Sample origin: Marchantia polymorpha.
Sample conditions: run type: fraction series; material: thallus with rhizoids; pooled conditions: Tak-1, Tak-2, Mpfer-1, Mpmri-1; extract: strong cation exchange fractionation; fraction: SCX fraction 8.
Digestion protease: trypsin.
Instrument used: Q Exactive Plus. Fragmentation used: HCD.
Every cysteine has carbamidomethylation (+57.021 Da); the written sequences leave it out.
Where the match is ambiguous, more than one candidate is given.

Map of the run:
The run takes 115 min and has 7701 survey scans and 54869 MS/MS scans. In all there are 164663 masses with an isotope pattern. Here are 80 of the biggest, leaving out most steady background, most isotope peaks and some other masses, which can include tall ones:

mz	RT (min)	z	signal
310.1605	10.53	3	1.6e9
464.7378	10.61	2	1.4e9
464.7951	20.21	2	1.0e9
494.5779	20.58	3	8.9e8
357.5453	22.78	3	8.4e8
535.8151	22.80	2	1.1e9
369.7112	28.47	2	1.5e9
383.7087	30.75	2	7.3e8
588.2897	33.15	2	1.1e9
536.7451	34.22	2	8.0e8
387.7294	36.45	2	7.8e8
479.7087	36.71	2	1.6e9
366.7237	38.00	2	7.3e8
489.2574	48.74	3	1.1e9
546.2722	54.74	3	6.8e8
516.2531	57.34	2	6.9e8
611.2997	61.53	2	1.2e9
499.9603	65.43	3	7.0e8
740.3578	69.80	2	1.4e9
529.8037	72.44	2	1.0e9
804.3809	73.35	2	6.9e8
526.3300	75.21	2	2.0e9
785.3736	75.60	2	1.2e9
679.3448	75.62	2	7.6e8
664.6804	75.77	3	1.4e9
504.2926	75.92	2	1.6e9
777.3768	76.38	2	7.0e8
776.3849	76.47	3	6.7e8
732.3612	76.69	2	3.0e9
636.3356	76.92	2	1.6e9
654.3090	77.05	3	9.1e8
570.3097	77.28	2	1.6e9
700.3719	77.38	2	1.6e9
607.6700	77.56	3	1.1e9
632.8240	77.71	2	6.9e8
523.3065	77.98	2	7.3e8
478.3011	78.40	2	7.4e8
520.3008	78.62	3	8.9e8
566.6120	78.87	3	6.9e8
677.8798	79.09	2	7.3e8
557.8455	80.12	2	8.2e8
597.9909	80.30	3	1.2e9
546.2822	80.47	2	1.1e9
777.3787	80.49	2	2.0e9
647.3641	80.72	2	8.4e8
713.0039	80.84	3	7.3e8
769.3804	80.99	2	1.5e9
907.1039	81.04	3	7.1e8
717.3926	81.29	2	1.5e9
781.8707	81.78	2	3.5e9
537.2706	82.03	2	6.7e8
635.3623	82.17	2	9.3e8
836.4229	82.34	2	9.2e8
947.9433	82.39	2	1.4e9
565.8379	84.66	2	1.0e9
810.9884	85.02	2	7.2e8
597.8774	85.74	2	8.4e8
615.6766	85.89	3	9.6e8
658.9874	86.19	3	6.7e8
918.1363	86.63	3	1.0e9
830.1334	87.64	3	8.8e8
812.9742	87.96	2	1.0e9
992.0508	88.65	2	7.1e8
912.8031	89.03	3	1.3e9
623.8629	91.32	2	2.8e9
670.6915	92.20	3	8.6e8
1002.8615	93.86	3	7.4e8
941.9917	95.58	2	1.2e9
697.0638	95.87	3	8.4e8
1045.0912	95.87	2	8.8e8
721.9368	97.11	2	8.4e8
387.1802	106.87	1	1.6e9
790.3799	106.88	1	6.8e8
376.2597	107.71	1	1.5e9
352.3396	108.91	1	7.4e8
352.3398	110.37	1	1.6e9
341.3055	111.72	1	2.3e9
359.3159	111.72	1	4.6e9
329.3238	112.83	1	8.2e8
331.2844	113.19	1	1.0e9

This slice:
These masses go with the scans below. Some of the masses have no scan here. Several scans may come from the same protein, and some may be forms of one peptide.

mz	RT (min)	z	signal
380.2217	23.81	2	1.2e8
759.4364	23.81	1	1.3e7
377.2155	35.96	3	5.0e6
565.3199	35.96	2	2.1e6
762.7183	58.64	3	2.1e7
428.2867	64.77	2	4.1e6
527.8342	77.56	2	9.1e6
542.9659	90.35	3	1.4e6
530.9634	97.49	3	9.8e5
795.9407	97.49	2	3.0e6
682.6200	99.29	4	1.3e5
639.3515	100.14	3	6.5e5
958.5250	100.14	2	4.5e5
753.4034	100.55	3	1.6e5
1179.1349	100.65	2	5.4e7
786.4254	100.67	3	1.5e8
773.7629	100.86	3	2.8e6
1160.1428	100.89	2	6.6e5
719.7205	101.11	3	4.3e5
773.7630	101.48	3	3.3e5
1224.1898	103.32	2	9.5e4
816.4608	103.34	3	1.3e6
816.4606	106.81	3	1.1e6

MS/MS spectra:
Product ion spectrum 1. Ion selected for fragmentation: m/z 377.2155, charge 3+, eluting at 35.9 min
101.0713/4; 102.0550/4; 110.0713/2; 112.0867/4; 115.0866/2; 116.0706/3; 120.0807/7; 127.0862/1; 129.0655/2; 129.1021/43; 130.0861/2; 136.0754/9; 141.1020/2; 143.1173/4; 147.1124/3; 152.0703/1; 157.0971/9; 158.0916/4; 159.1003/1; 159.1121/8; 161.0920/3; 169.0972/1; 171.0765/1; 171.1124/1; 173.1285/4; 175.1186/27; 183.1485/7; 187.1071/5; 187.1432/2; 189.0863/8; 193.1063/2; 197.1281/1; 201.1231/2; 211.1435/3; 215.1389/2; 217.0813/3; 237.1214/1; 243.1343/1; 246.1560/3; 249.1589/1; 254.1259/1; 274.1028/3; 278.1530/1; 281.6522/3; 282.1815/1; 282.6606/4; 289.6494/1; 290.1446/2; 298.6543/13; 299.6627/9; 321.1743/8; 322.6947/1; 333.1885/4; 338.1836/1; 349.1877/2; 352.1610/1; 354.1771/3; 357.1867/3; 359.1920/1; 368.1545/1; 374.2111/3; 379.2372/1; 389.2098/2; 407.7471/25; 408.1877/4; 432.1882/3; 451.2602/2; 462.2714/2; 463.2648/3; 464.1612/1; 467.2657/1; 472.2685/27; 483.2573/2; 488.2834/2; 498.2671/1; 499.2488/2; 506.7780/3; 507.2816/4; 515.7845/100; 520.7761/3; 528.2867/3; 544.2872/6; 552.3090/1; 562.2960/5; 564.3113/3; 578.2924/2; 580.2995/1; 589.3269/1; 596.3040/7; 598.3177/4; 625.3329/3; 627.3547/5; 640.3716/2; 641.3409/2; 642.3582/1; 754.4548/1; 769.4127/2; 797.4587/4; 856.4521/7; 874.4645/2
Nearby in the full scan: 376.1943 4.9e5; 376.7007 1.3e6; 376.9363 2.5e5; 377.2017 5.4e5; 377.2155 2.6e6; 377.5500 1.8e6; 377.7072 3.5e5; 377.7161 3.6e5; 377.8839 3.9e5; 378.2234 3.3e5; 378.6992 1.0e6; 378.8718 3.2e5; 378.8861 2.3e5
Best match: VSEGIVRVDR (confidence 99%)
Fragment assignments: 102.0550 -> immonium E, 112.0867 -> immonium R-NH3, 143.1173 -> internal-GI-CO, 158.0916 -> y1-NH3, 159.1121 -> a2, 169.0972 -> b2-H2O, 171.1124 -> internal-GI, 175.1186 -> y1, 187.1071 -> b2, 189.0863 -> internal-SE-CO, 217.0813 -> internal-SE, 274.1028 -> internal-SEG, 290.1446 -> y2, 322.6947 -> y5 2+, 379.2372 -> y6 2+, 389.2098 -> y3, 407.7471 -> y7 2+, 463.2648 -> y8-H2O 2+, 472.2685 -> y8 2+, 506.7780 -> y9-H2O 2+, 507.2816 -> y9-H2O 2+ isotope, 515.7845 -> y9 2+, 528.2867 -> y4-NH3, 627.3547 -> y5-NH3, 797.4587 -> y7-NH3

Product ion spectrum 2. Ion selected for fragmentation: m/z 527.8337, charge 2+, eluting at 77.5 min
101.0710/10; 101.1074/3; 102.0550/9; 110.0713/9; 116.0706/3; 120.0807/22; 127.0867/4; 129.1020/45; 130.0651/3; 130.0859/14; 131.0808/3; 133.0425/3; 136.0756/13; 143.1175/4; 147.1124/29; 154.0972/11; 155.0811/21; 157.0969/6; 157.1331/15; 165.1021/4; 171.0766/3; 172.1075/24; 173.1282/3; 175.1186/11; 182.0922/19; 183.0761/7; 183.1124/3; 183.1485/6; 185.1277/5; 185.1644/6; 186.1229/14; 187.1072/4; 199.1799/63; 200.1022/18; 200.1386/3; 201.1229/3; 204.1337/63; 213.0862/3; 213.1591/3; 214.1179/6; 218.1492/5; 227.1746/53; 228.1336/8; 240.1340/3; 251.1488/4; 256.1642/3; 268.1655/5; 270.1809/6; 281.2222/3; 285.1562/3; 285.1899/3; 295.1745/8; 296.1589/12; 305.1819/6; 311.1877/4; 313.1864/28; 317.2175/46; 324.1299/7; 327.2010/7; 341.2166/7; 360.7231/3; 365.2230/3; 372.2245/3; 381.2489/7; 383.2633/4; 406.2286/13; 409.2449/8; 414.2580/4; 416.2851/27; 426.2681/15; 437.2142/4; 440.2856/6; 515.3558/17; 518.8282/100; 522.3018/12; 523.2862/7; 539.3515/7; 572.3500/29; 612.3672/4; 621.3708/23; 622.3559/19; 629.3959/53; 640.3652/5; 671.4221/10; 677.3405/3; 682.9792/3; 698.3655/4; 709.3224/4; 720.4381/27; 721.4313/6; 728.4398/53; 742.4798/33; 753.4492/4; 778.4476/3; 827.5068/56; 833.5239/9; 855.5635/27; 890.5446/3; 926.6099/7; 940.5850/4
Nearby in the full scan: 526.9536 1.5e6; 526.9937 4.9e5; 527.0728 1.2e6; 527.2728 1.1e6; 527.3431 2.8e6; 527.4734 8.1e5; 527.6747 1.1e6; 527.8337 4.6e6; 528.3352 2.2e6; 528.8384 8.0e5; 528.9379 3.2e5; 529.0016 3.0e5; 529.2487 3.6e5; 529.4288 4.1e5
Best match: QALLNVVIGK (confidence 99%)
Fragment assignments: 101.0710 -> a1, 101.1074 -> immonium K, 129.1020 -> y1-H2O, 130.0859 -> y1-NH3, 147.1124 -> y1, 157.1331 -> internal-AL-CO, 172.1075 -> a2, 182.0922 -> b2-H2O, 183.0761 -> b2-NH3, 185.1277 -> internal-AL, 185.1644 -> internal-VI-CO, 186.1229 -> y2-H2O, 187.1072 -> y2-NH3, 199.1799 -> internal-LL-CO, 200.1022 -> b2, 200.1386 -> internal-LN-CO, 204.1337 -> y2, 213.1591 -> internal-VI, 214.1179 -> internal-NV, 227.1746 -> internal-LL, 228.1336 -> internal-LN, 270.1809 -> internal-VIG, 285.1899 -> a3, 295.1745 -> b3-H2O, 296.1589 -> b3-NH3, 313.1864 -> b3, 317.2175 -> y3, 327.2010 -> internal-LNV, 341.2166 -> internal-LLN, 409.2449 -> b4-NH3, 416.2851 -> y4, 426.2681 -> b4, 440.2856 -> internal-LLNV, 515.3558 -> y5, 518.8282 -> precursor-H2O 2+, 522.3018 -> b5-H2O, 523.2862 -> b5-NH3, 612.3672 -> y6-NH3, 621.3708 -> b6-H2O, 622.3559 -> b6-NH3, 629.3959 -> y6, 720.4381 -> b7-H2O, 742.4798 -> y7, 833.5239 -> b8-H2O, 855.5635 -> y8, 890.5446 -> b9-H2O

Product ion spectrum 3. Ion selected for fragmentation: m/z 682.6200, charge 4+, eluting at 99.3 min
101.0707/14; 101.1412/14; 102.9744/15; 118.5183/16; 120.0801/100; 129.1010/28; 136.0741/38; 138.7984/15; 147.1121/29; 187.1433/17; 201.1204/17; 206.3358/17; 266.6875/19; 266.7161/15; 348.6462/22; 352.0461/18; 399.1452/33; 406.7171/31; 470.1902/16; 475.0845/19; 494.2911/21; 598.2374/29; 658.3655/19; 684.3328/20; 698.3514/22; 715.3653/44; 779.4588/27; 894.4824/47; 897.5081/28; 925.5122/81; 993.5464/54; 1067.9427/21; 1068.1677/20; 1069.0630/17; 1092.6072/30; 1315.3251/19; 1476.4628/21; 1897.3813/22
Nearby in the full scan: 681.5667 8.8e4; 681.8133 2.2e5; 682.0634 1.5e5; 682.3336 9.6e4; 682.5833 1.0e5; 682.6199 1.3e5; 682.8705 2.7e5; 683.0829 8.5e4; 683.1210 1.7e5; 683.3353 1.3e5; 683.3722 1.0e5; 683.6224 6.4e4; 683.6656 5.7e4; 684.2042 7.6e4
Best match: VDRVTSGPLPDADAQLVVDALTTFVK (confidence 90%)
Fragment assignments: 101.0707 -> immonium Q, 120.0801 -> immonium F, 129.1010 -> y1-H2O, 147.1121 -> y1, 201.1204 -> internal-VT, 399.1452 -> internal-PDAD, 406.7171 -> b8 2+, 494.2911 -> y4, 598.2374 -> internal-PDADAQ, 658.3655 -> y12-H2O 2+, 698.3514 -> b7-NH3, 715.3653 -> b7, 779.4588 -> y7, 894.4824 -> y8, 897.5081 -> a9, 925.5122 -> b9, 993.5464 -> y9, 1092.6072 -> y10

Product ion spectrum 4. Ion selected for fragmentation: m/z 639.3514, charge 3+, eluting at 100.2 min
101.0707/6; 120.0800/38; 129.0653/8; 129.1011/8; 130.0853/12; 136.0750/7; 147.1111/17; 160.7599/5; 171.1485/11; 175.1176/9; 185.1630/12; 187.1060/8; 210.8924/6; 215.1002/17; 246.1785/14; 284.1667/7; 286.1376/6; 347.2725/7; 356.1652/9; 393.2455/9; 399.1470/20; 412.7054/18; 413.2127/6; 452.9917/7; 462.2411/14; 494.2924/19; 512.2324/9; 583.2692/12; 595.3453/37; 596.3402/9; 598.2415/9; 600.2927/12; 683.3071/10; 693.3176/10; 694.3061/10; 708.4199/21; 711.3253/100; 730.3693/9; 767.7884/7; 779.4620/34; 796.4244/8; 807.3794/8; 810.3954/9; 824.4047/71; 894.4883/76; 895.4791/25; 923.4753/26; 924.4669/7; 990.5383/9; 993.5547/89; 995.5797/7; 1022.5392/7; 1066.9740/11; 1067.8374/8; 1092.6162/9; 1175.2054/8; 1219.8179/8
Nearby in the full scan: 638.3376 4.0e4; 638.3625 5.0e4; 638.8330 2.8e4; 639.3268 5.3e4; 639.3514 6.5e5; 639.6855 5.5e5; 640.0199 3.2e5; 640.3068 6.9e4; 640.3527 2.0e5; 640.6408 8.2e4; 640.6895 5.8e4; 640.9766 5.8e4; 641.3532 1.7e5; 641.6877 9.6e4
Relative to scan 3, this peptide measures about 811.42 Da lighter. The peaks in common include scan 3's y1, y4, y7, y8, y9 and y10.
Best match: LPDADAQLVVDALTTFVK (confidence 99%)
Fragment assignments: 101.0707 -> immonium Q, 120.0800 -> immonium F, 129.1011 -> y1-H2O, 130.0853 -> y1-NH3, 147.1111 -> y1, 187.1060 -> internal-VD-CO, 215.1002 -> internal-VD, 246.1785 -> y2, 286.1376 -> internal-VDA, 393.2455 -> y3, 399.1470 -> internal-PDAD, 494.2924 -> y4, 512.2324 -> b5, 583.2692 -> b6, 595.3453 -> y5, 598.2415 -> internal-PDADAQ, 693.3176 -> b7-H2O, 694.3061 -> b7-NH3, 708.4199 -> y6, 711.3253 -> b7, 779.4620 -> y7, 807.3794 -> b8-NH3, 824.4047 -> b8, 894.4883 -> y8, 895.4791 -> a9, 923.4753 -> b9, 993.5547 -> y9, 1022.5392 -> b10, 1092.6162 -> y10

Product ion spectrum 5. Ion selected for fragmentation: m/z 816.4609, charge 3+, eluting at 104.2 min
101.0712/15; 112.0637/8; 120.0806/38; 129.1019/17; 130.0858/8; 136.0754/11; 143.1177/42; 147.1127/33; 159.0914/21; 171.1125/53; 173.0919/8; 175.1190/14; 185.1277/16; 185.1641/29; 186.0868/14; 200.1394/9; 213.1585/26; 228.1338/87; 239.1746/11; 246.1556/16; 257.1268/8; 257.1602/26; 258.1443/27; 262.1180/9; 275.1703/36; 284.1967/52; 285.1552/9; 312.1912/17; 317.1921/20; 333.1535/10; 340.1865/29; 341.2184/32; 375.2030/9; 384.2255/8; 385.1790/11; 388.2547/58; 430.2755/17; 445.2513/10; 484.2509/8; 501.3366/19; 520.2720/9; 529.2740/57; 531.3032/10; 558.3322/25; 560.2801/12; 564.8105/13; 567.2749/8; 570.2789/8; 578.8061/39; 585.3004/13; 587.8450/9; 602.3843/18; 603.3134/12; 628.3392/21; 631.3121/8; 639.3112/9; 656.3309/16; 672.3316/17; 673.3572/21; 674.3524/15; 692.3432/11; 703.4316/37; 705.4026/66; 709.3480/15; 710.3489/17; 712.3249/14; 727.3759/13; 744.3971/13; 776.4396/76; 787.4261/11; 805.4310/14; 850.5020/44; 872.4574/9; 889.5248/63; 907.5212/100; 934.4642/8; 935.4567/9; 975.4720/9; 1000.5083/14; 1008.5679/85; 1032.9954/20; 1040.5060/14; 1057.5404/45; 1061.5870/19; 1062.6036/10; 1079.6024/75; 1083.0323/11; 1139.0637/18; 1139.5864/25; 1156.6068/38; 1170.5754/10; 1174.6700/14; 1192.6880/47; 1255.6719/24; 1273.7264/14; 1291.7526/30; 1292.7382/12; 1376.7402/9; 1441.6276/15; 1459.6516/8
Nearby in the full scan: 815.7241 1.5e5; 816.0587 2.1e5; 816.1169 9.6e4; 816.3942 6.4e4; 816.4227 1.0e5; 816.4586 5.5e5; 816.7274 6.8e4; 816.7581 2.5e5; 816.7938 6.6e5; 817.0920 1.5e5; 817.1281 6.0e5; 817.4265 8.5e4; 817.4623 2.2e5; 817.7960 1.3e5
Best match: INIFNAAQQGVVIATGFTTIIQK (confidence 99%)
Fragment assignments: 101.0712 -> immonium Q, 120.0806 -> immonium F, 129.1019 -> y1-H2O, 130.0858 -> y1-NH3, 147.1127 -> y1, 173.0919 -> internal-AT, 185.1277 -> internal-IA, 185.1641 -> internal-VI-CO, 186.0868 -> internal-NA, 200.1394 -> a2, 213.1585 -> internal-VI, 228.1338 -> b2, 257.1602 -> y2-H2O, 258.1443 -> y2-NH3, 262.1180 -> internal-FN, 275.1703 -> y2, 284.1967 -> internal-VIA, 285.1552 -> internal-QGV, 333.1535 -> internal-FNA, 341.2184 -> b3, 375.2030 -> internal-NIF, 384.2255 -> internal-QGVV, 385.1790 -> internal-NAAQ, 388.2547 -> y3, 501.3366 -> y4, 531.3032 -> y10-H2O 2+, 585.3004 -> b5-NH3, 587.8450 -> y11-H2O 2+, 602.3843 -> y5, 656.3309 -> b6-NH3, 673.3572 -> b6, 703.4316 -> y6, 727.3759 -> b7-NH3, 744.3971 -> b7, 850.5020 -> y7, 872.4574 -> b8, 907.5212 -> y8, 1000.5083 -> b9, 1008.5679 -> y9, 1040.5060 -> b10-NH3, 1057.5404 -> b10, 1061.5870 -> y10-H2O, 1079.6024 -> y10, 1139.5864 -> b11-NH3, 1156.6068 -> b11, 1174.6700 -> y11-H2O, 1192.6880 -> y11, 1255.6719 -> b12, 1291.7526 -> y12

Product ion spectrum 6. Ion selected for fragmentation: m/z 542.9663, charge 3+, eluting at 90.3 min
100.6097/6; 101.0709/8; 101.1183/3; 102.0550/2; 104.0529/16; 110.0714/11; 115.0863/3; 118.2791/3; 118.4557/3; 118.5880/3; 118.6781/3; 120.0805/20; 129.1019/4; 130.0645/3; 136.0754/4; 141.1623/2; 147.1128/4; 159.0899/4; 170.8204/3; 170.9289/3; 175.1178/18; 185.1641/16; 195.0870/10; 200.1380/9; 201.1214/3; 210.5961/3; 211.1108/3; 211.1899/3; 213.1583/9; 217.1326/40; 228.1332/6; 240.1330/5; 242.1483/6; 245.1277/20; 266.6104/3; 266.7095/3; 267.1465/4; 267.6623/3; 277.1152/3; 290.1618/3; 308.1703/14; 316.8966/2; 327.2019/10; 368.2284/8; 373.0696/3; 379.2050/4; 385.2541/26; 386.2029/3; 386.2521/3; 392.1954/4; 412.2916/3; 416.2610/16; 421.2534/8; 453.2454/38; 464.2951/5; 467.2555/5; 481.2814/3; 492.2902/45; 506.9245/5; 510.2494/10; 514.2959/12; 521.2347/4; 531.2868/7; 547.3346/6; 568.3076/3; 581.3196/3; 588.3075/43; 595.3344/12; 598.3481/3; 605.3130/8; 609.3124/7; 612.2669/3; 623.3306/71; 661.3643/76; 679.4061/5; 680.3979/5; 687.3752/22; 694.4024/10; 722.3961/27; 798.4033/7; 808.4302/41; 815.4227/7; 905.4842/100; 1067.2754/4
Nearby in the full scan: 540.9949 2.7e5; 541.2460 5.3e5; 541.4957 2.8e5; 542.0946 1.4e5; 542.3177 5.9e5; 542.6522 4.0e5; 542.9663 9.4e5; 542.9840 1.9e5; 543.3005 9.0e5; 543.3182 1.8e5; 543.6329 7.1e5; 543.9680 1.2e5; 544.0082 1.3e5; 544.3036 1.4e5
Best match: HGIIAMVPFFEPIR (confidence 98%)
Fragment assignments: 102.0550 -> immonium E, 104.0529 -> immonium M, 110.0714 -> immonium H, 120.0805 -> immonium F, 175.1178 -> y1, 195.0870 -> b2, 217.1326 -> internal-PF-CO, 245.1277 -> internal-PF, 277.1152 -> internal-FE, 290.1618 -> b3-H2O, 308.1703 -> b3, 368.2284 -> y3-NH3, 385.2541 -> y3, 392.1954 -> internal-PFF, 421.2534 -> b4, 453.2454 -> y7 2+, 464.2951 -> a5, 492.2902 -> b5, 514.2959 -> y4, 521.2347 -> internal-PFFE, 595.3344 -> a6, 623.3306 -> b6, 661.3643 -> y5, 694.4024 -> a7, 722.3961 -> b7, 808.4302 -> y6, 905.4842 -> y7
Looks chimeric with: IVNIGTVLQVGDGIAR (3+), giving 213.1583 -> b2, 327.2019 -> b3, 416.2610 -> y4, 531.2868 -> y5, 588.3075 -> y6, 687.3752 -> y7

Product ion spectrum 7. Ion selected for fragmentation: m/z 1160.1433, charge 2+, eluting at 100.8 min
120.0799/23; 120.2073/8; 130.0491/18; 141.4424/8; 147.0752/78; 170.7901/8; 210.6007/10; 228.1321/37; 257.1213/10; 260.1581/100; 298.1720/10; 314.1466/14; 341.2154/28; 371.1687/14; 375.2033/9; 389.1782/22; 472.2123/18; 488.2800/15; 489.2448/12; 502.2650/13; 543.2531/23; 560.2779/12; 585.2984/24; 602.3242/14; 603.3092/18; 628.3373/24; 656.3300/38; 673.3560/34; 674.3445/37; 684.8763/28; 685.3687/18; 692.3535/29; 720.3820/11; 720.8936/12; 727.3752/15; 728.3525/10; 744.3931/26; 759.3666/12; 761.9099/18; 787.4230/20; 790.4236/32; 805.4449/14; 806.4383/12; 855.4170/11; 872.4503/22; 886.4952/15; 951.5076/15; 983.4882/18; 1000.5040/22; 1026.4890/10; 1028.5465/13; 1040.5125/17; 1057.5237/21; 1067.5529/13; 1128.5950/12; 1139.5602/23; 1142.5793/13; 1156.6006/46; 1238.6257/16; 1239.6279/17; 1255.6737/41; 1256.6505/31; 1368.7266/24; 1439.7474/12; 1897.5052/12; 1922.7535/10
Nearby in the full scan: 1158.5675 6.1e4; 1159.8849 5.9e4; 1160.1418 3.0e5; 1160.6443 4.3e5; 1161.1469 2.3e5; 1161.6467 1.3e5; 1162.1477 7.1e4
Against scan 5, this peptide measures about 128.09 Da lighter. Shared peaks include that scan's b3, b6, b7, b8, b9, b10, b11 and b12. Moved by the same mass: scan 5's y3 to 260.1581 (y2 here), y10 to 951.5076 (y9 here).
Best match: INIFNAAQQGVVIATGFTTIIQ (confidence 98%)
Fragment assignments: 120.0799 -> immonium F, 130.0491 -> y1-NH3, 147.0752 -> y1, 228.1321 -> b2, 257.1213 -> internal-QQ, 260.1581 -> y2, 341.2154 -> b3, 488.2800 -> b4, 489.2448 -> internal-NIFN, 585.2984 -> b5-NH3, 602.3242 -> b5, 656.3300 -> b6-NH3, 673.3560 -> b6, 727.3752 -> b7-NH3, 744.3931 -> b7, 855.4170 -> b8-NH3, 872.4503 -> b8, 951.5076 -> y9, 983.4882 -> b9-NH3, 1000.5040 -> b9, 1040.5125 -> b10-NH3, 1057.5237 -> b10, 1139.5602 -> b11-NH3, 1156.6006 -> b11, 1238.6257 -> b12-NH3, 1239.6279 -> b12-NH3 isotope, 1255.6737 -> b12, 1368.7266 -> b13

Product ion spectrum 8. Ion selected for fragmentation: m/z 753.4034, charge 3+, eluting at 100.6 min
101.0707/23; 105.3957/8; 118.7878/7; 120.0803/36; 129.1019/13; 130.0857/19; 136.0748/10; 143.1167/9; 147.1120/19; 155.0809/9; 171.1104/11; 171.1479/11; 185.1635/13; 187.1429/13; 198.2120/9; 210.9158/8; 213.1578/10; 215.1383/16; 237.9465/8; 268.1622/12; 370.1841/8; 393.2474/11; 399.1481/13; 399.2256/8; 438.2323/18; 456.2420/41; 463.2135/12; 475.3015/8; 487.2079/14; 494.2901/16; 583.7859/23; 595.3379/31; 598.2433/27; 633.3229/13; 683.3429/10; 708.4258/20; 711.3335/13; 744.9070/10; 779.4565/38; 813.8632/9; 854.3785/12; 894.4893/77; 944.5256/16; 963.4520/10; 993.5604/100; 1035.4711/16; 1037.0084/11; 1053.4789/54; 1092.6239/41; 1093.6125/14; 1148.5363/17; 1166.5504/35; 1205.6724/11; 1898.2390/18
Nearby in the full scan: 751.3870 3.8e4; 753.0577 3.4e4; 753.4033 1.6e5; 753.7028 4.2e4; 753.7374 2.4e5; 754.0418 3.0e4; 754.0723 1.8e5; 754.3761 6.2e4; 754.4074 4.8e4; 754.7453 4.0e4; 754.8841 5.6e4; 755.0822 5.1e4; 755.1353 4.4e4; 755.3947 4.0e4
Compared with scan 4, the neutral mass is about 342.16 Da heavier. The peaks in common include scan 4's y3, y4, y5, y6, y7, y8, y9 and y10. Moved by the same mass: scan 4's b5 to 854.3785 (b9 here), b7 to 1053.4789 (b11 here), b8 to 1166.5504 (b12 here).
Best match: TSGPLPDADAQLVVDALTTFVK (confidence 99%)
Fragment assignments: 101.0707 -> immonium Q, 120.0803 -> immonium F, 129.1019 -> y1-H2O, 130.0857 -> y1-NH3, 147.1120 -> y1, 155.0809 -> internal-GP, 185.1635 -> internal-LV-CO, 187.1429 -> internal-LT-CO, 213.1578 -> internal-LV, 215.1383 -> internal-LT, 268.1622 -> internal-GPL, 393.2474 -> y3, 399.1481 -> internal-PDAD, 438.2323 -> b5-H2O, 456.2420 -> b5, 494.2901 -> y4, 595.3379 -> y5, 598.2433 -> internal-PDADAQ, 708.4258 -> y6, 779.4565 -> y7, 854.3785 -> b9, 894.4893 -> y8, 993.5604 -> y9, 1035.4711 -> b11-H2O, 1053.4789 -> b11, 1092.6239 -> y10, 1166.5504 -> b12

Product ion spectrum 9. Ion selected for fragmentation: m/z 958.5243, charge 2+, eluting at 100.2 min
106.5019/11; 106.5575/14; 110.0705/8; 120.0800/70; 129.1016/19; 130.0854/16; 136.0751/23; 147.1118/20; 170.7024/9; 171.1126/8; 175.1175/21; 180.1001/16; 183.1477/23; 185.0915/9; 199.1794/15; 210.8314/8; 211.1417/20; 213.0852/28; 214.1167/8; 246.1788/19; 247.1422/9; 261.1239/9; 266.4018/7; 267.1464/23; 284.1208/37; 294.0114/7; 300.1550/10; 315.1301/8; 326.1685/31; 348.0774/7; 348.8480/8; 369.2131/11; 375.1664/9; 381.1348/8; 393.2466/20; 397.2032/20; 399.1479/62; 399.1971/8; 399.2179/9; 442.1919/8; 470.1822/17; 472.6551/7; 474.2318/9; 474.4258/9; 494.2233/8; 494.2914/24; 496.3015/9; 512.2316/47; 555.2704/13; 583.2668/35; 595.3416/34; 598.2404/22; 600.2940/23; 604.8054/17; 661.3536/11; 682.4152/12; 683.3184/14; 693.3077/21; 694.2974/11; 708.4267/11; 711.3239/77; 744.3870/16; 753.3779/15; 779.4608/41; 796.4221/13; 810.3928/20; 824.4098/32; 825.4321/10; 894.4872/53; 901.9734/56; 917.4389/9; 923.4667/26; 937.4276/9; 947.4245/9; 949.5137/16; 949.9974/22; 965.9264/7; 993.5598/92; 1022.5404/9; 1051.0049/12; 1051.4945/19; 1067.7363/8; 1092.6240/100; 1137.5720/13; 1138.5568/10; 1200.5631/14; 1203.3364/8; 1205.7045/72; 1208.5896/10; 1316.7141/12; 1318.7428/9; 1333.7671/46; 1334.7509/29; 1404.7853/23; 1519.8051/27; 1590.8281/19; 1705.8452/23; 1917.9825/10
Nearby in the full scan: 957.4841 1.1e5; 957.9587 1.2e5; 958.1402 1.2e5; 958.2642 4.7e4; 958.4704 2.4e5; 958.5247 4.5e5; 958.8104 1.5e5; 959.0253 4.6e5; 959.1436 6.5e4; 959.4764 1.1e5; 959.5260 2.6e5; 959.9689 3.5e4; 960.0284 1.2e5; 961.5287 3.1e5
Same neutral mass as scan 4, at another charge and at about the same time. Recurring here: that scan's y3, y4, y5, y6, y7, y8, y9 and y10.
Best match: LPDADAQLVVDALTTFVK (confidence 99%)
Fragment assignments: 120.0800 -> immonium F, 129.1016 -> y1-H2O, 130.0854 -> y1-NH3, 147.1118 -> y1, 183.1477 -> a2, 185.0915 -> internal-PD-CO, 211.1417 -> b2, 213.0852 -> internal-PD, 246.1788 -> y2, 247.1422 -> internal-FV, 284.1208 -> internal-PDA, 300.1550 -> internal-DAL, 315.1301 -> internal-DAQ, 326.1685 -> b3, 369.2131 -> a4, 393.2466 -> y3, 397.2032 -> b4, 399.1479 -> internal-PDAD, 399.2179 -> internal-VDAL, 470.1822 -> internal-PDADA, 494.2233 -> b5-H2O, 494.2914 -> y4, 512.2316 -> b5, 555.2704 -> a6, 583.2668 -> b6, 595.3416 -> y5, 598.2404 -> internal-PDADAQ, 693.3077 -> b7-H2O, 694.2974 -> b7-NH3, 708.4267 -> y6, 711.3239 -> b7, 779.4608 -> y7, 824.4098 -> b8, 894.4872 -> y8, 901.9734 -> y17 2+, 923.4667 -> b9, 949.5137 -> precursor-H2O 2+, 949.9974 -> precursor-NH3 2+, 993.5598 -> y9, 1022.5404 -> b10, 1092.6240 -> y10, 1137.5720 -> b11, 1205.7045 -> y11, 1333.7671 -> y12, 1404.7853 -> y13

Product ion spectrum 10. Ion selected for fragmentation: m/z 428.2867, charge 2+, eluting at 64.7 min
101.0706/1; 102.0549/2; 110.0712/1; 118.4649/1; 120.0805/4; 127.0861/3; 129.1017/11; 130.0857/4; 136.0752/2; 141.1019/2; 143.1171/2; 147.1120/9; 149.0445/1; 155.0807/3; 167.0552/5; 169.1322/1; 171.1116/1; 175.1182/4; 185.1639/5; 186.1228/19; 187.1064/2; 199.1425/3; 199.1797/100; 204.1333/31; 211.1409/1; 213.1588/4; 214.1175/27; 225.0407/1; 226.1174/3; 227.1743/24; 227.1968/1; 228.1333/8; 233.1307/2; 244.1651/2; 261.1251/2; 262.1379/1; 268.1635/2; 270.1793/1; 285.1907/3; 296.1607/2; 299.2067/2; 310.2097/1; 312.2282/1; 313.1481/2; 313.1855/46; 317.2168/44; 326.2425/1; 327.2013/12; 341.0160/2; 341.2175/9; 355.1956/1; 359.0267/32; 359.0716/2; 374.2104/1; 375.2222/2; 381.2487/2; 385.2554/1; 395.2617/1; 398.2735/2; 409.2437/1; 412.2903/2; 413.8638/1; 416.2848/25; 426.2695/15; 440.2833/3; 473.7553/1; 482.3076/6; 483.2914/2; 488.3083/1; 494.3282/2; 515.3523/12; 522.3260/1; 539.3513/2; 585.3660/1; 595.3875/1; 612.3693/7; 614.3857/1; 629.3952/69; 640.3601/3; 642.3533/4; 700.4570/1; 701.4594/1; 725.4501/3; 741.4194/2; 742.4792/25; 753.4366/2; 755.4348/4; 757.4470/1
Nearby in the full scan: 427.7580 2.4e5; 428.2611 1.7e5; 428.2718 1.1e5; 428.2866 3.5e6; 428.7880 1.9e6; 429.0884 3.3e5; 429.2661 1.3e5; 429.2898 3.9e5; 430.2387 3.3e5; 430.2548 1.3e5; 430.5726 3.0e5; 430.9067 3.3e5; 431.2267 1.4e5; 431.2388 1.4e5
Compared with scan 2, this peptide measures about 199.09 Da lighter. Shared peaks include scan 2's y1, y2, y3, y4, y5, y6 and y7. Moved by the same mass: scan 2's b4 to 227.1743 (b2 here).
Best match: LLNVVIGK (confidence 99%)
Fragment assignments: 129.1017 -> y1-H2O, 130.0857 -> y1-NH3, 143.1171 -> internal-IG-CO, 147.1120 -> y1, 171.1116 -> internal-IG, 185.1639 -> internal-VI-CO, 186.1228 -> y2-H2O, 187.1064 -> y2-NH3, 199.1425 -> internal-VV, 199.1797 -> a2, 204.1333 -> y2, 213.1588 -> internal-VI, 214.1175 -> internal-NV, 227.1743 -> b2, 228.1333 -> internal-LN, 270.1793 -> internal-VIG, 299.2067 -> y3-H2O, 312.2282 -> internal-VVI, 313.1855 -> internal-NVV, 317.2168 -> y3, 327.2013 -> internal-LNV, 341.2175 -> b3, 398.2735 -> y4-H2O, 412.2903 -> a4, 416.2848 -> y4, 426.2695 -> internal-LNVV, 440.2833 -> b4, 515.3523 -> y5, 522.3260 -> b5-NH3, 539.3513 -> b5, 612.3693 -> y6-NH3, 629.3952 -> y6, 725.4501 -> y7-NH3, 742.4792 -> y7

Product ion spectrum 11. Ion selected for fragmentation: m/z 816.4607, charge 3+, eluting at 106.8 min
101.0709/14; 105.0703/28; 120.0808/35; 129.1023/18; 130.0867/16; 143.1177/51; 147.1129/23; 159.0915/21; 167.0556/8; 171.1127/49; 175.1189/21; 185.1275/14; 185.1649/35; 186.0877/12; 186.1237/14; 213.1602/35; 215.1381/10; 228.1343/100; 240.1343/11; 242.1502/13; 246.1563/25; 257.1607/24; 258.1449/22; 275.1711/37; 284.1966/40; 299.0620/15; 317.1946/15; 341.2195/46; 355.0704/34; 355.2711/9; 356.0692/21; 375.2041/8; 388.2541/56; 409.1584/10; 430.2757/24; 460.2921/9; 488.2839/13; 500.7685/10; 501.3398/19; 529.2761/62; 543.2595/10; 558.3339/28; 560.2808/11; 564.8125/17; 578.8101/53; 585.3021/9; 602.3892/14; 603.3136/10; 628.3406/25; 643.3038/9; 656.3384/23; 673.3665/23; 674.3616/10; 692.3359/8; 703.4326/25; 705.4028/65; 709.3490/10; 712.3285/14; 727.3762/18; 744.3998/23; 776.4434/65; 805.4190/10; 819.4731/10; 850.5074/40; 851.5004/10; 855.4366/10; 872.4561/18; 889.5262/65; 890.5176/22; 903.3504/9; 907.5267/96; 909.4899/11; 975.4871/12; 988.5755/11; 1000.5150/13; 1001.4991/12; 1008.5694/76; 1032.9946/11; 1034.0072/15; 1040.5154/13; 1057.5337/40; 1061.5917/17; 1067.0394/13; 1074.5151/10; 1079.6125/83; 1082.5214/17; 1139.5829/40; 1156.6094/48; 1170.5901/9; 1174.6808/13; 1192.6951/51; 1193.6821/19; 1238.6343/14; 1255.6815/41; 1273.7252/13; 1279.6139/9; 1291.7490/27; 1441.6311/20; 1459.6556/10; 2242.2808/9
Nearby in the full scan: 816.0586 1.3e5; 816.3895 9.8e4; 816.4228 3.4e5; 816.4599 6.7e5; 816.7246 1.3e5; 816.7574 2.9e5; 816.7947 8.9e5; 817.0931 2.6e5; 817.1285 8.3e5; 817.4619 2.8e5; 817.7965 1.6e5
The same precursor as scan 5, but 3 min later. The peaks in common include scan 5's y5, y6, y7, y8, y9, y10, y11 and y12.
Best match: INIFNAAQQGVVIATGFTTIIQK (confidence 99%)
Fragment assignments: 101.0709 -> immonium Q, 120.0808 -> immonium F, 129.1023 -> y1-H2O, 130.0867 -> y1-NH3, 147.1129 -> y1, 185.1275 -> internal-IA, 185.1649 -> internal-VI-CO, 186.0877 -> internal-NA, 213.1602 -> internal-VI, 215.1381 -> internal-TI, 228.1343 -> b2, 242.1502 -> internal-IQ, 257.1607 -> y2-H2O, 258.1449 -> y2-NH3, 275.1711 -> y2, 284.1966 -> internal-VIA, 341.2195 -> b3, 375.2041 -> internal-NIF, 388.2541 -> y3, 460.2921 -> a4, 488.2839 -> b4, 501.3398 -> y4, 585.3021 -> b5-NH3, 602.3892 -> y5, 656.3384 -> b6-NH3, 673.3665 -> b6, 703.4326 -> y6, 727.3762 -> b7-NH3, 744.3998 -> b7, 850.5074 -> y7, 855.4366 -> b8-NH3, 872.4561 -> b8, 889.5262 -> y8-H2O, 907.5267 -> y8, 1000.5150 -> b9, 1008.5694 -> y9, 1040.5154 -> b10-NH3, 1057.5337 -> b10, 1061.5917 -> y10-H2O, 1079.6125 -> y10, 1139.5829 -> b11-NH3, 1156.6094 -> b11, 1174.6808 -> y11-H2O, 1192.6951 -> y11, 1238.6343 -> b12-NH3, 1255.6815 -> b12, 1291.7490 -> y12

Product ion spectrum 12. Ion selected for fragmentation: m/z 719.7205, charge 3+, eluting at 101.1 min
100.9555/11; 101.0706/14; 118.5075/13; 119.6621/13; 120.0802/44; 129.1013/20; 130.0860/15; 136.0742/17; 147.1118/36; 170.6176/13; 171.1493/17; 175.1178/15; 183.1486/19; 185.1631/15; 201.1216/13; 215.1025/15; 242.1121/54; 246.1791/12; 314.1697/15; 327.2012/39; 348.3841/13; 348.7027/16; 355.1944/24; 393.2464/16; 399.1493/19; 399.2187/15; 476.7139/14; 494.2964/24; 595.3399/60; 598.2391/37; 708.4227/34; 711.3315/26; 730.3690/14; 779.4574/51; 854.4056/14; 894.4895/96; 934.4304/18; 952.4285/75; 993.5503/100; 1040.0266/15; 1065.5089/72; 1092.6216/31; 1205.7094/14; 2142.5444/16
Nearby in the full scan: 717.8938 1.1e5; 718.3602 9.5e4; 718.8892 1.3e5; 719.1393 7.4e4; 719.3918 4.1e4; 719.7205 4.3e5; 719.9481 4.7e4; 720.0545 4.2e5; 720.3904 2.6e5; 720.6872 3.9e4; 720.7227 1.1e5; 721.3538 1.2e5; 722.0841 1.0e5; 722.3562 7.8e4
Against scan 8, the neutral mass is about 101.05 Da lighter. Shared peaks include scan 8's y3, y4, y5, y6, y7, y8, y9 and y10. Shifted by that mass: scan 8's b5 to 355.1944 (b4 here), b11 to 952.4285 (b10 here), b12 to 1065.5089 (b11 here).
Best match: SGPLPDADAQLVVDALTTFVK (confidence 99%)
Fragment assignments: 101.0706 -> immonium Q, 120.0802 -> immonium F, 129.1013 -> y1-H2O, 130.0860 -> y1-NH3, 147.1118 -> y1, 215.1025 -> internal-VD, 242.1121 -> b3, 246.1791 -> y2, 314.1697 -> internal-VVD, 327.2012 -> a4, 355.1944 -> b4, 393.2464 -> y3, 399.1493 -> internal-PDAD, 399.2187 -> internal-VDAL, 494.2964 -> y4, 595.3399 -> y5, 598.2391 -> internal-PDADAQ, 708.4227 -> y6, 779.4574 -> y7, 894.4895 -> y8, 934.4304 -> b10-H2O, 952.4285 -> b10, 993.5503 -> y9, 1065.5089 -> b11, 1092.6216 -> y10, 1205.7094 -> y11

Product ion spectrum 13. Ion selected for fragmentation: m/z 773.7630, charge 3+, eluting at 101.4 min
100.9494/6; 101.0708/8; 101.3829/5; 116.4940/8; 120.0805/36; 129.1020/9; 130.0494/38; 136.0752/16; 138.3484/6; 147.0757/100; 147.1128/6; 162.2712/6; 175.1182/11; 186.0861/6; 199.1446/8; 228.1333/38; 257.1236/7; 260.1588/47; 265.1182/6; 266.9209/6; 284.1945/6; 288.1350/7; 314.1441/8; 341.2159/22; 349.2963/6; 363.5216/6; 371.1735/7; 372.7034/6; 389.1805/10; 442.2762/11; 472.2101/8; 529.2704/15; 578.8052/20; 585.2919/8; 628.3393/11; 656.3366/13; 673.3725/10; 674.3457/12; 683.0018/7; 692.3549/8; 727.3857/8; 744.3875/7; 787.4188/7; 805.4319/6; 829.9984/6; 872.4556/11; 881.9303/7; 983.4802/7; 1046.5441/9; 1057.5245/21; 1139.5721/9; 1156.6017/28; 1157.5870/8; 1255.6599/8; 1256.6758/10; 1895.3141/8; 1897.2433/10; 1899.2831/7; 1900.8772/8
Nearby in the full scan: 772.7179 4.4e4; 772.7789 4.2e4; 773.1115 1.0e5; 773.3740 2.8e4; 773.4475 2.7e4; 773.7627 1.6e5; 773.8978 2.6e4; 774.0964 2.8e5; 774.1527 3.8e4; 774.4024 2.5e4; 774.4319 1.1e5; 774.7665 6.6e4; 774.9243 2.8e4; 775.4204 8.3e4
The same neutral mass as scan 7, at another charge. Shared peaks include that scan's b3, b7, b8, b10, b11, b12, y1 and y2.
Best match: INIFNAAQQGVVIATGFTTIIQ (confidence 90%)
Fragment assignments: 101.0708 -> immonium Q, 120.0805 -> immonium F, 130.0494 -> y1-NH3, 147.0757 -> y1, 186.0861 -> internal-NA, 199.1446 -> internal-VV, 228.1333 -> b2, 257.1236 -> internal-QQ, 260.1588 -> y2, 284.1945 -> internal-VIA, 314.1441 -> internal-QQG, 341.2159 -> b3, 585.2919 -> b5-NH3, 656.3366 -> b6-NH3, 673.3725 -> b6, 744.3875 -> b7, 872.4556 -> b8, 983.4802 -> b9-NH3, 1057.5245 -> b10, 1139.5721 -> b11-NH3, 1156.6017 -> b11, 1255.6599 -> b12

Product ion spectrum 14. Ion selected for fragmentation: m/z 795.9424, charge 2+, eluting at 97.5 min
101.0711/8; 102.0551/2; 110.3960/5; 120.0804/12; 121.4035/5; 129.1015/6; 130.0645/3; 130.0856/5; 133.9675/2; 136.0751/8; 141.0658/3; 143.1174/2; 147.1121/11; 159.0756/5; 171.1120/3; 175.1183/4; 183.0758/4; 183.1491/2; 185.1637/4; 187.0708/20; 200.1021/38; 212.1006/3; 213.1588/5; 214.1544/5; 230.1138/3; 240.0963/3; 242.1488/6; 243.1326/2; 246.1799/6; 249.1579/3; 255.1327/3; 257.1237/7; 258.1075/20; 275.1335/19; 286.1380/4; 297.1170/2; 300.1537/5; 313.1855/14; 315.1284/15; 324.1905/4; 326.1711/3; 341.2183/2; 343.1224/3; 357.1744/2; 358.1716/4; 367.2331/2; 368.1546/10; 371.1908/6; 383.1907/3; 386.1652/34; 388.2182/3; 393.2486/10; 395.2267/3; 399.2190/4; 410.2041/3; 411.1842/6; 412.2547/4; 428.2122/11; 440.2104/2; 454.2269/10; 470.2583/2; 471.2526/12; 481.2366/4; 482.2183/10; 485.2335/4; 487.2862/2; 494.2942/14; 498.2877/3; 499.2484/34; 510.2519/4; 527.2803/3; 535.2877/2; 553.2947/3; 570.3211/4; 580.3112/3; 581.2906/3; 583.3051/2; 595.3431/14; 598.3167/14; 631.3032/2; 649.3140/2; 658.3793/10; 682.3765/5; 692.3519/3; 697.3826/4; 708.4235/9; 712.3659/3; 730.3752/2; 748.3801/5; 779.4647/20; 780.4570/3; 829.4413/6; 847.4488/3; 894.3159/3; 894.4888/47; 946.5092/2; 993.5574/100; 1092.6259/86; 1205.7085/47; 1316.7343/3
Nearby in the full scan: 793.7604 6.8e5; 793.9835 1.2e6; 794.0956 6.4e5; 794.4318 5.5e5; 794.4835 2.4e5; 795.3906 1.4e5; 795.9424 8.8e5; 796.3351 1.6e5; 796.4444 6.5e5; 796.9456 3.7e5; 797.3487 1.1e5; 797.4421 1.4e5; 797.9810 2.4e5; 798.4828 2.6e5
Relative to scan 4, the neutral mass is about 325.16 Da lighter. Recurring here: scan 4's y3, y4, y5, y6, y7, y8, y9 and y10. Shifted by that mass: scan 4's b5 to 187.0708 (b2 here), b6 to 258.1075 (b3 here), b7 to 386.1652 (b4 here), b8 to 499.2484 (b5 here), b9 to 598.3167 (b6 here).
Best match: ADAQLVVDALTTFVK (confidence 99%)
Fragment assignments: 101.0711 -> immonium Q, 120.0804 -> immonium F, 129.1015 -> y1-H2O, 130.0856 -> y1-NH3, 147.1121 -> y1, 159.0756 -> a2, 185.1637 -> internal-LV-CO, 187.0708 -> b2, 200.1021 -> internal-AQ, 213.1588 -> internal-LV, 214.1544 -> internal-QL-CO, 230.1138 -> a3, 240.0963 -> b3-H2O, 242.1488 -> internal-QL, 246.1799 -> y2, 258.1075 -> b3, 286.1380 -> internal-VDA, 300.1537 -> internal-DAL, 313.1855 -> internal-AQL, 315.1284 -> internal-DAQ, 341.2183 -> internal-QLV, 358.1716 -> a4, 368.1546 -> b4-H2O, 386.1652 -> b4, 393.2486 -> y3, 399.2190 -> internal-VDAL, 412.2547 -> internal-AQLV, 428.2122 -> internal-DAQL, 471.2526 -> a5, 481.2366 -> b5-H2O, 482.2183 -> b5-NH3, 494.2942 -> y4, 499.2484 -> b5, 570.3211 -> a6, 580.3112 -> b6-H2O, 581.2906 -> b6-NH3, 595.3431 -> y5, 598.3167 -> b6, 658.3793 -> y12-H2O 2+, 697.3826 -> b7, 708.4235 -> y6, 779.4647 -> y7, 894.4888 -> y8, 993.5574 -> y9, 1092.6259 -> y10, 1205.7085 -> y11, 1316.7343 -> y12-NH3

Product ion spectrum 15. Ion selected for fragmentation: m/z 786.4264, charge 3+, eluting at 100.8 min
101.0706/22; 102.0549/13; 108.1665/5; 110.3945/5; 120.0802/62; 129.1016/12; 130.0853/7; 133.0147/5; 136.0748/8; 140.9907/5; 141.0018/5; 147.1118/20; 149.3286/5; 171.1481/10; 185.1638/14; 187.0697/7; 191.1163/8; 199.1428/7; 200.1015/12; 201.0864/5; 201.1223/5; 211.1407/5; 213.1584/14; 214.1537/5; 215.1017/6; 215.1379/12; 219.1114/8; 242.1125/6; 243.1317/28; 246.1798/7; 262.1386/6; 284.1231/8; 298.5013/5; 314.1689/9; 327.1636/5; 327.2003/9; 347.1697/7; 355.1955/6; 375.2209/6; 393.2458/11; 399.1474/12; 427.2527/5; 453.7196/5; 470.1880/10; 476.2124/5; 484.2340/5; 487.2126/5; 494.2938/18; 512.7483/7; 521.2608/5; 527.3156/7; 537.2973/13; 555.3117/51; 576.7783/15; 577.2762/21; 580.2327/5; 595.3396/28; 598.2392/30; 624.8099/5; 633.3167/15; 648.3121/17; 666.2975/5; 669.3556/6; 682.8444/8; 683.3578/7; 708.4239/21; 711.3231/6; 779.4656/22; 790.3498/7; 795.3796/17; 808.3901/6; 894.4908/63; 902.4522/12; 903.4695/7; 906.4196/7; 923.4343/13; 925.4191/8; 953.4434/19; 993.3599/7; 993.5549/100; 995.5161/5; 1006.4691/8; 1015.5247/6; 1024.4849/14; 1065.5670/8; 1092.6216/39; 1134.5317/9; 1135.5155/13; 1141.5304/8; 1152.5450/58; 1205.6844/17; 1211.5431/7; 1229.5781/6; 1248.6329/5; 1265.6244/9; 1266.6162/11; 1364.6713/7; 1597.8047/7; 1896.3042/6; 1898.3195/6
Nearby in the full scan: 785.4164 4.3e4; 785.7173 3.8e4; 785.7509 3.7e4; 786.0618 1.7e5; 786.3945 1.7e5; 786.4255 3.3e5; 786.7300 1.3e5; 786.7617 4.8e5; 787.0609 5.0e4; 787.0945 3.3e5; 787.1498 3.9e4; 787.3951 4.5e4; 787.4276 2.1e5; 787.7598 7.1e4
Against scan 8, this peptide measures about 99.07 Da heavier. Recurring here: scan 8's y3, y4, y5, y6, y7, y8, y9 and y10. Shifted by that mass: that scan's b5 to 555.3117 (b6 here), b9 to 953.4434 (b10 here), b11 to 1152.5450 (b12 here), b12 to 1265.6244 (b13 here).
Best match: VTSGPLPDADAQLVVDALTTFVK (confidence 99%)
Fragment assignments: 101.0706 -> immonium Q, 120.0802 -> immonium F, 129.1016 -> y1-H2O, 130.0853 -> y1-NH3, 147.1118 -> y1, 171.1481 -> internal-VV-CO, 185.1638 -> internal-LV-CO, 187.0697 -> internal-DA, 199.1428 -> internal-VV, 200.1015 -> internal-AQ, 201.1223 -> b2, 211.1407 -> internal-PL, 213.1584 -> internal-LV, 215.1017 -> internal-VD, 215.1379 -> internal-LT, 242.1125 -> internal-SGP, 246.1798 -> y2, 284.1231 -> internal-PDA, 314.1689 -> internal-VVD, 327.1636 -> b4-H2O, 355.1955 -> internal-SGPL, 393.2458 -> y3, 399.1474 -> internal-PDAD, 427.2527 -> internal-LVVD, 470.1880 -> internal-PDADA, 494.2938 -> y4, 527.3156 -> a6, 537.2973 -> b6-H2O, 555.3117 -> b6, 595.3396 -> y5, 598.2392 -> internal-PDADAQ, 708.4239 -> y6, 779.4656 -> y7, 894.4908 -> y8, 953.4434 -> b10, 993.5549 -> y9, 1006.4691 -> b11-H2O, 1024.4849 -> b11, 1092.6216 -> y10, 1134.5317 -> b12-H2O, 1135.5155 -> b12-NH3, 1152.5450 -> b12, 1265.6244 -> b13

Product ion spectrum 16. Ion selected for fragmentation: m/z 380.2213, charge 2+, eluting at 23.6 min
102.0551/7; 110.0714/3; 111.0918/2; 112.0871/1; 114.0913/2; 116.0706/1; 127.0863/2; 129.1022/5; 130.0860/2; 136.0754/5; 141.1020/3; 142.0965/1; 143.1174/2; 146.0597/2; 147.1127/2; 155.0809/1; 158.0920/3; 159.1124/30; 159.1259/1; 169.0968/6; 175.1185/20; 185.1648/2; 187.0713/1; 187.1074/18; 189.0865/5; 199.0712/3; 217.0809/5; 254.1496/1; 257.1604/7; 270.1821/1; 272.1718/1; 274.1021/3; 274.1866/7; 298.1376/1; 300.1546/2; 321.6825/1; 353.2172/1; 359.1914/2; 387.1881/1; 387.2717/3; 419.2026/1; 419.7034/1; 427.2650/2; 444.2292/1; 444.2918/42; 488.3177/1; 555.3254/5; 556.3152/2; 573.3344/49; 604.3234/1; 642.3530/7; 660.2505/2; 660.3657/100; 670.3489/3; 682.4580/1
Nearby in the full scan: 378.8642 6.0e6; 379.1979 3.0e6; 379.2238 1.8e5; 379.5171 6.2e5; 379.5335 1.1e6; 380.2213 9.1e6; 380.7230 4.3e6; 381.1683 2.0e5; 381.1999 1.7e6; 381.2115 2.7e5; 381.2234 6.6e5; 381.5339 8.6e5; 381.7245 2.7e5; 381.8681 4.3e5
Best match: VSEGIVR (confidence 99%)
Fragment assignments: 102.0551 -> immonium E, 112.0871 -> immonium R-NH3, 158.0920 -> y1-NH3, 159.1124 -> a2, 169.0968 -> b2-H2O, 175.1185 -> y1, 187.0713 -> internal-EG, 187.1074 -> b2, 189.0865 -> internal-SE-CO, 199.0712 -> internal-SE-H2O, 217.0809 -> internal-SE, 257.1604 -> y2-NH3, 270.1821 -> internal-GIV, 274.1021 -> internal-SEG, 274.1866 -> y2, 298.1376 -> b3-H2O, 300.1546 -> internal-EGI, 321.6825 -> y6-H2O 2+, 387.1881 -> internal-SEGI, 387.2717 -> y3, 427.2650 -> y4-NH3, 444.2918 -> y4, 555.3254 -> y5-H2O, 573.3344 -> y5, 642.3530 -> y6-H2O, 660.3657 -> y6

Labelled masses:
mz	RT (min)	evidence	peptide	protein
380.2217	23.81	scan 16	VSEGIVR	Uncharacterized protein (A0A2R6WC40)
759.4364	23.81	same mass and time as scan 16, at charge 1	VSEGIVR	Uncharacterized protein (A0A2R6WC40)
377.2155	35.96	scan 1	VSEGIVRVDR	Uncharacterized protein (A0A2R6WC40)
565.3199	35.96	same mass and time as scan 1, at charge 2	VSEGIVRVDR	Uncharacterized protein (A0A2R6WC40)
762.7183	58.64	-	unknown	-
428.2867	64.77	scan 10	LLNVVIGK	Uncharacterized protein (A0A2R6WC40)
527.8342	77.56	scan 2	QALLNVVIGK	Uncharacterized protein (A0A2R6WC40)
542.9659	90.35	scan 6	HGIIAMVPFFEPIR	Uncharacterized protein (A0A2R6WC40)
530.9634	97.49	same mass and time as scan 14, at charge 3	ADAQLVVDALTTFVK	Uncharacterized protein (A0A2R6WC40)
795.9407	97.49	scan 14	ADAQLVVDALTTFVK	Uncharacterized protein (A0A2R6WC40)
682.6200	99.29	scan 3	VDRVTSGPLPDADAQLVVDALTTFVK	Uncharacterized protein (A0A2R6WC40)
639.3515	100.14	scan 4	LPDADAQLVVDALTTFVK	Uncharacterized protein (A0A2R6WC40)
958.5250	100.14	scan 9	LPDADAQLVVDALTTFVK	Uncharacterized protein (A0A2R6WC40)
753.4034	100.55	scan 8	TSGPLPDADAQLVVDALTTFVK	Uncharacterized protein (A0A2R6WC40)
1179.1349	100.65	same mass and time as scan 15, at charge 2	VTSGPLPDADAQLVVDALTTFVK	Uncharacterized protein (A0A2R6WC40)
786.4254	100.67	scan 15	VTSGPLPDADAQLVVDALTTFVK	Uncharacterized protein (A0A2R6WC40)
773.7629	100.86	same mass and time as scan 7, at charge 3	INIFNAAQQGVVIATGFTTIIQ	Uncharacterized protein (A0A2R6WC40)
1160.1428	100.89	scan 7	INIFNAAQQGVVIATGFTTIIQ	Uncharacterized protein (A0A2R6WC40)
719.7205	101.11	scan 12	SGPLPDADAQLVVDALTTFVK	Uncharacterized protein (A0A2R6WC40)
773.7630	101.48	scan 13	INIFNAAQQGVVIATGFTTIIQ	Uncharacterized protein (A0A2R6WC40)
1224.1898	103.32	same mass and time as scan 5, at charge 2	INIFNAAQQGVVIATGFTTIIQK	Uncharacterized protein (A0A2R6WC40)
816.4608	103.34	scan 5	INIFNAAQQGVVIATGFTTIIQK	Uncharacterized protein (A0A2R6WC40)
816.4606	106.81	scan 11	INIFNAAQQGVVIATGFTTIIQK	Uncharacterized protein (A0A2R6WC40)

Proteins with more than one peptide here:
- Scans 1, 2, 3, 4, 5, 6, 7, 8, 9, 10, 11, 12, 13, 14, 15 and 16: 13 peptides of Uncharacterized protein (MARPO_0112s0050, A0A2R6WC40). These scans cover residues 235-290 and 293-316 of its 1076 residues.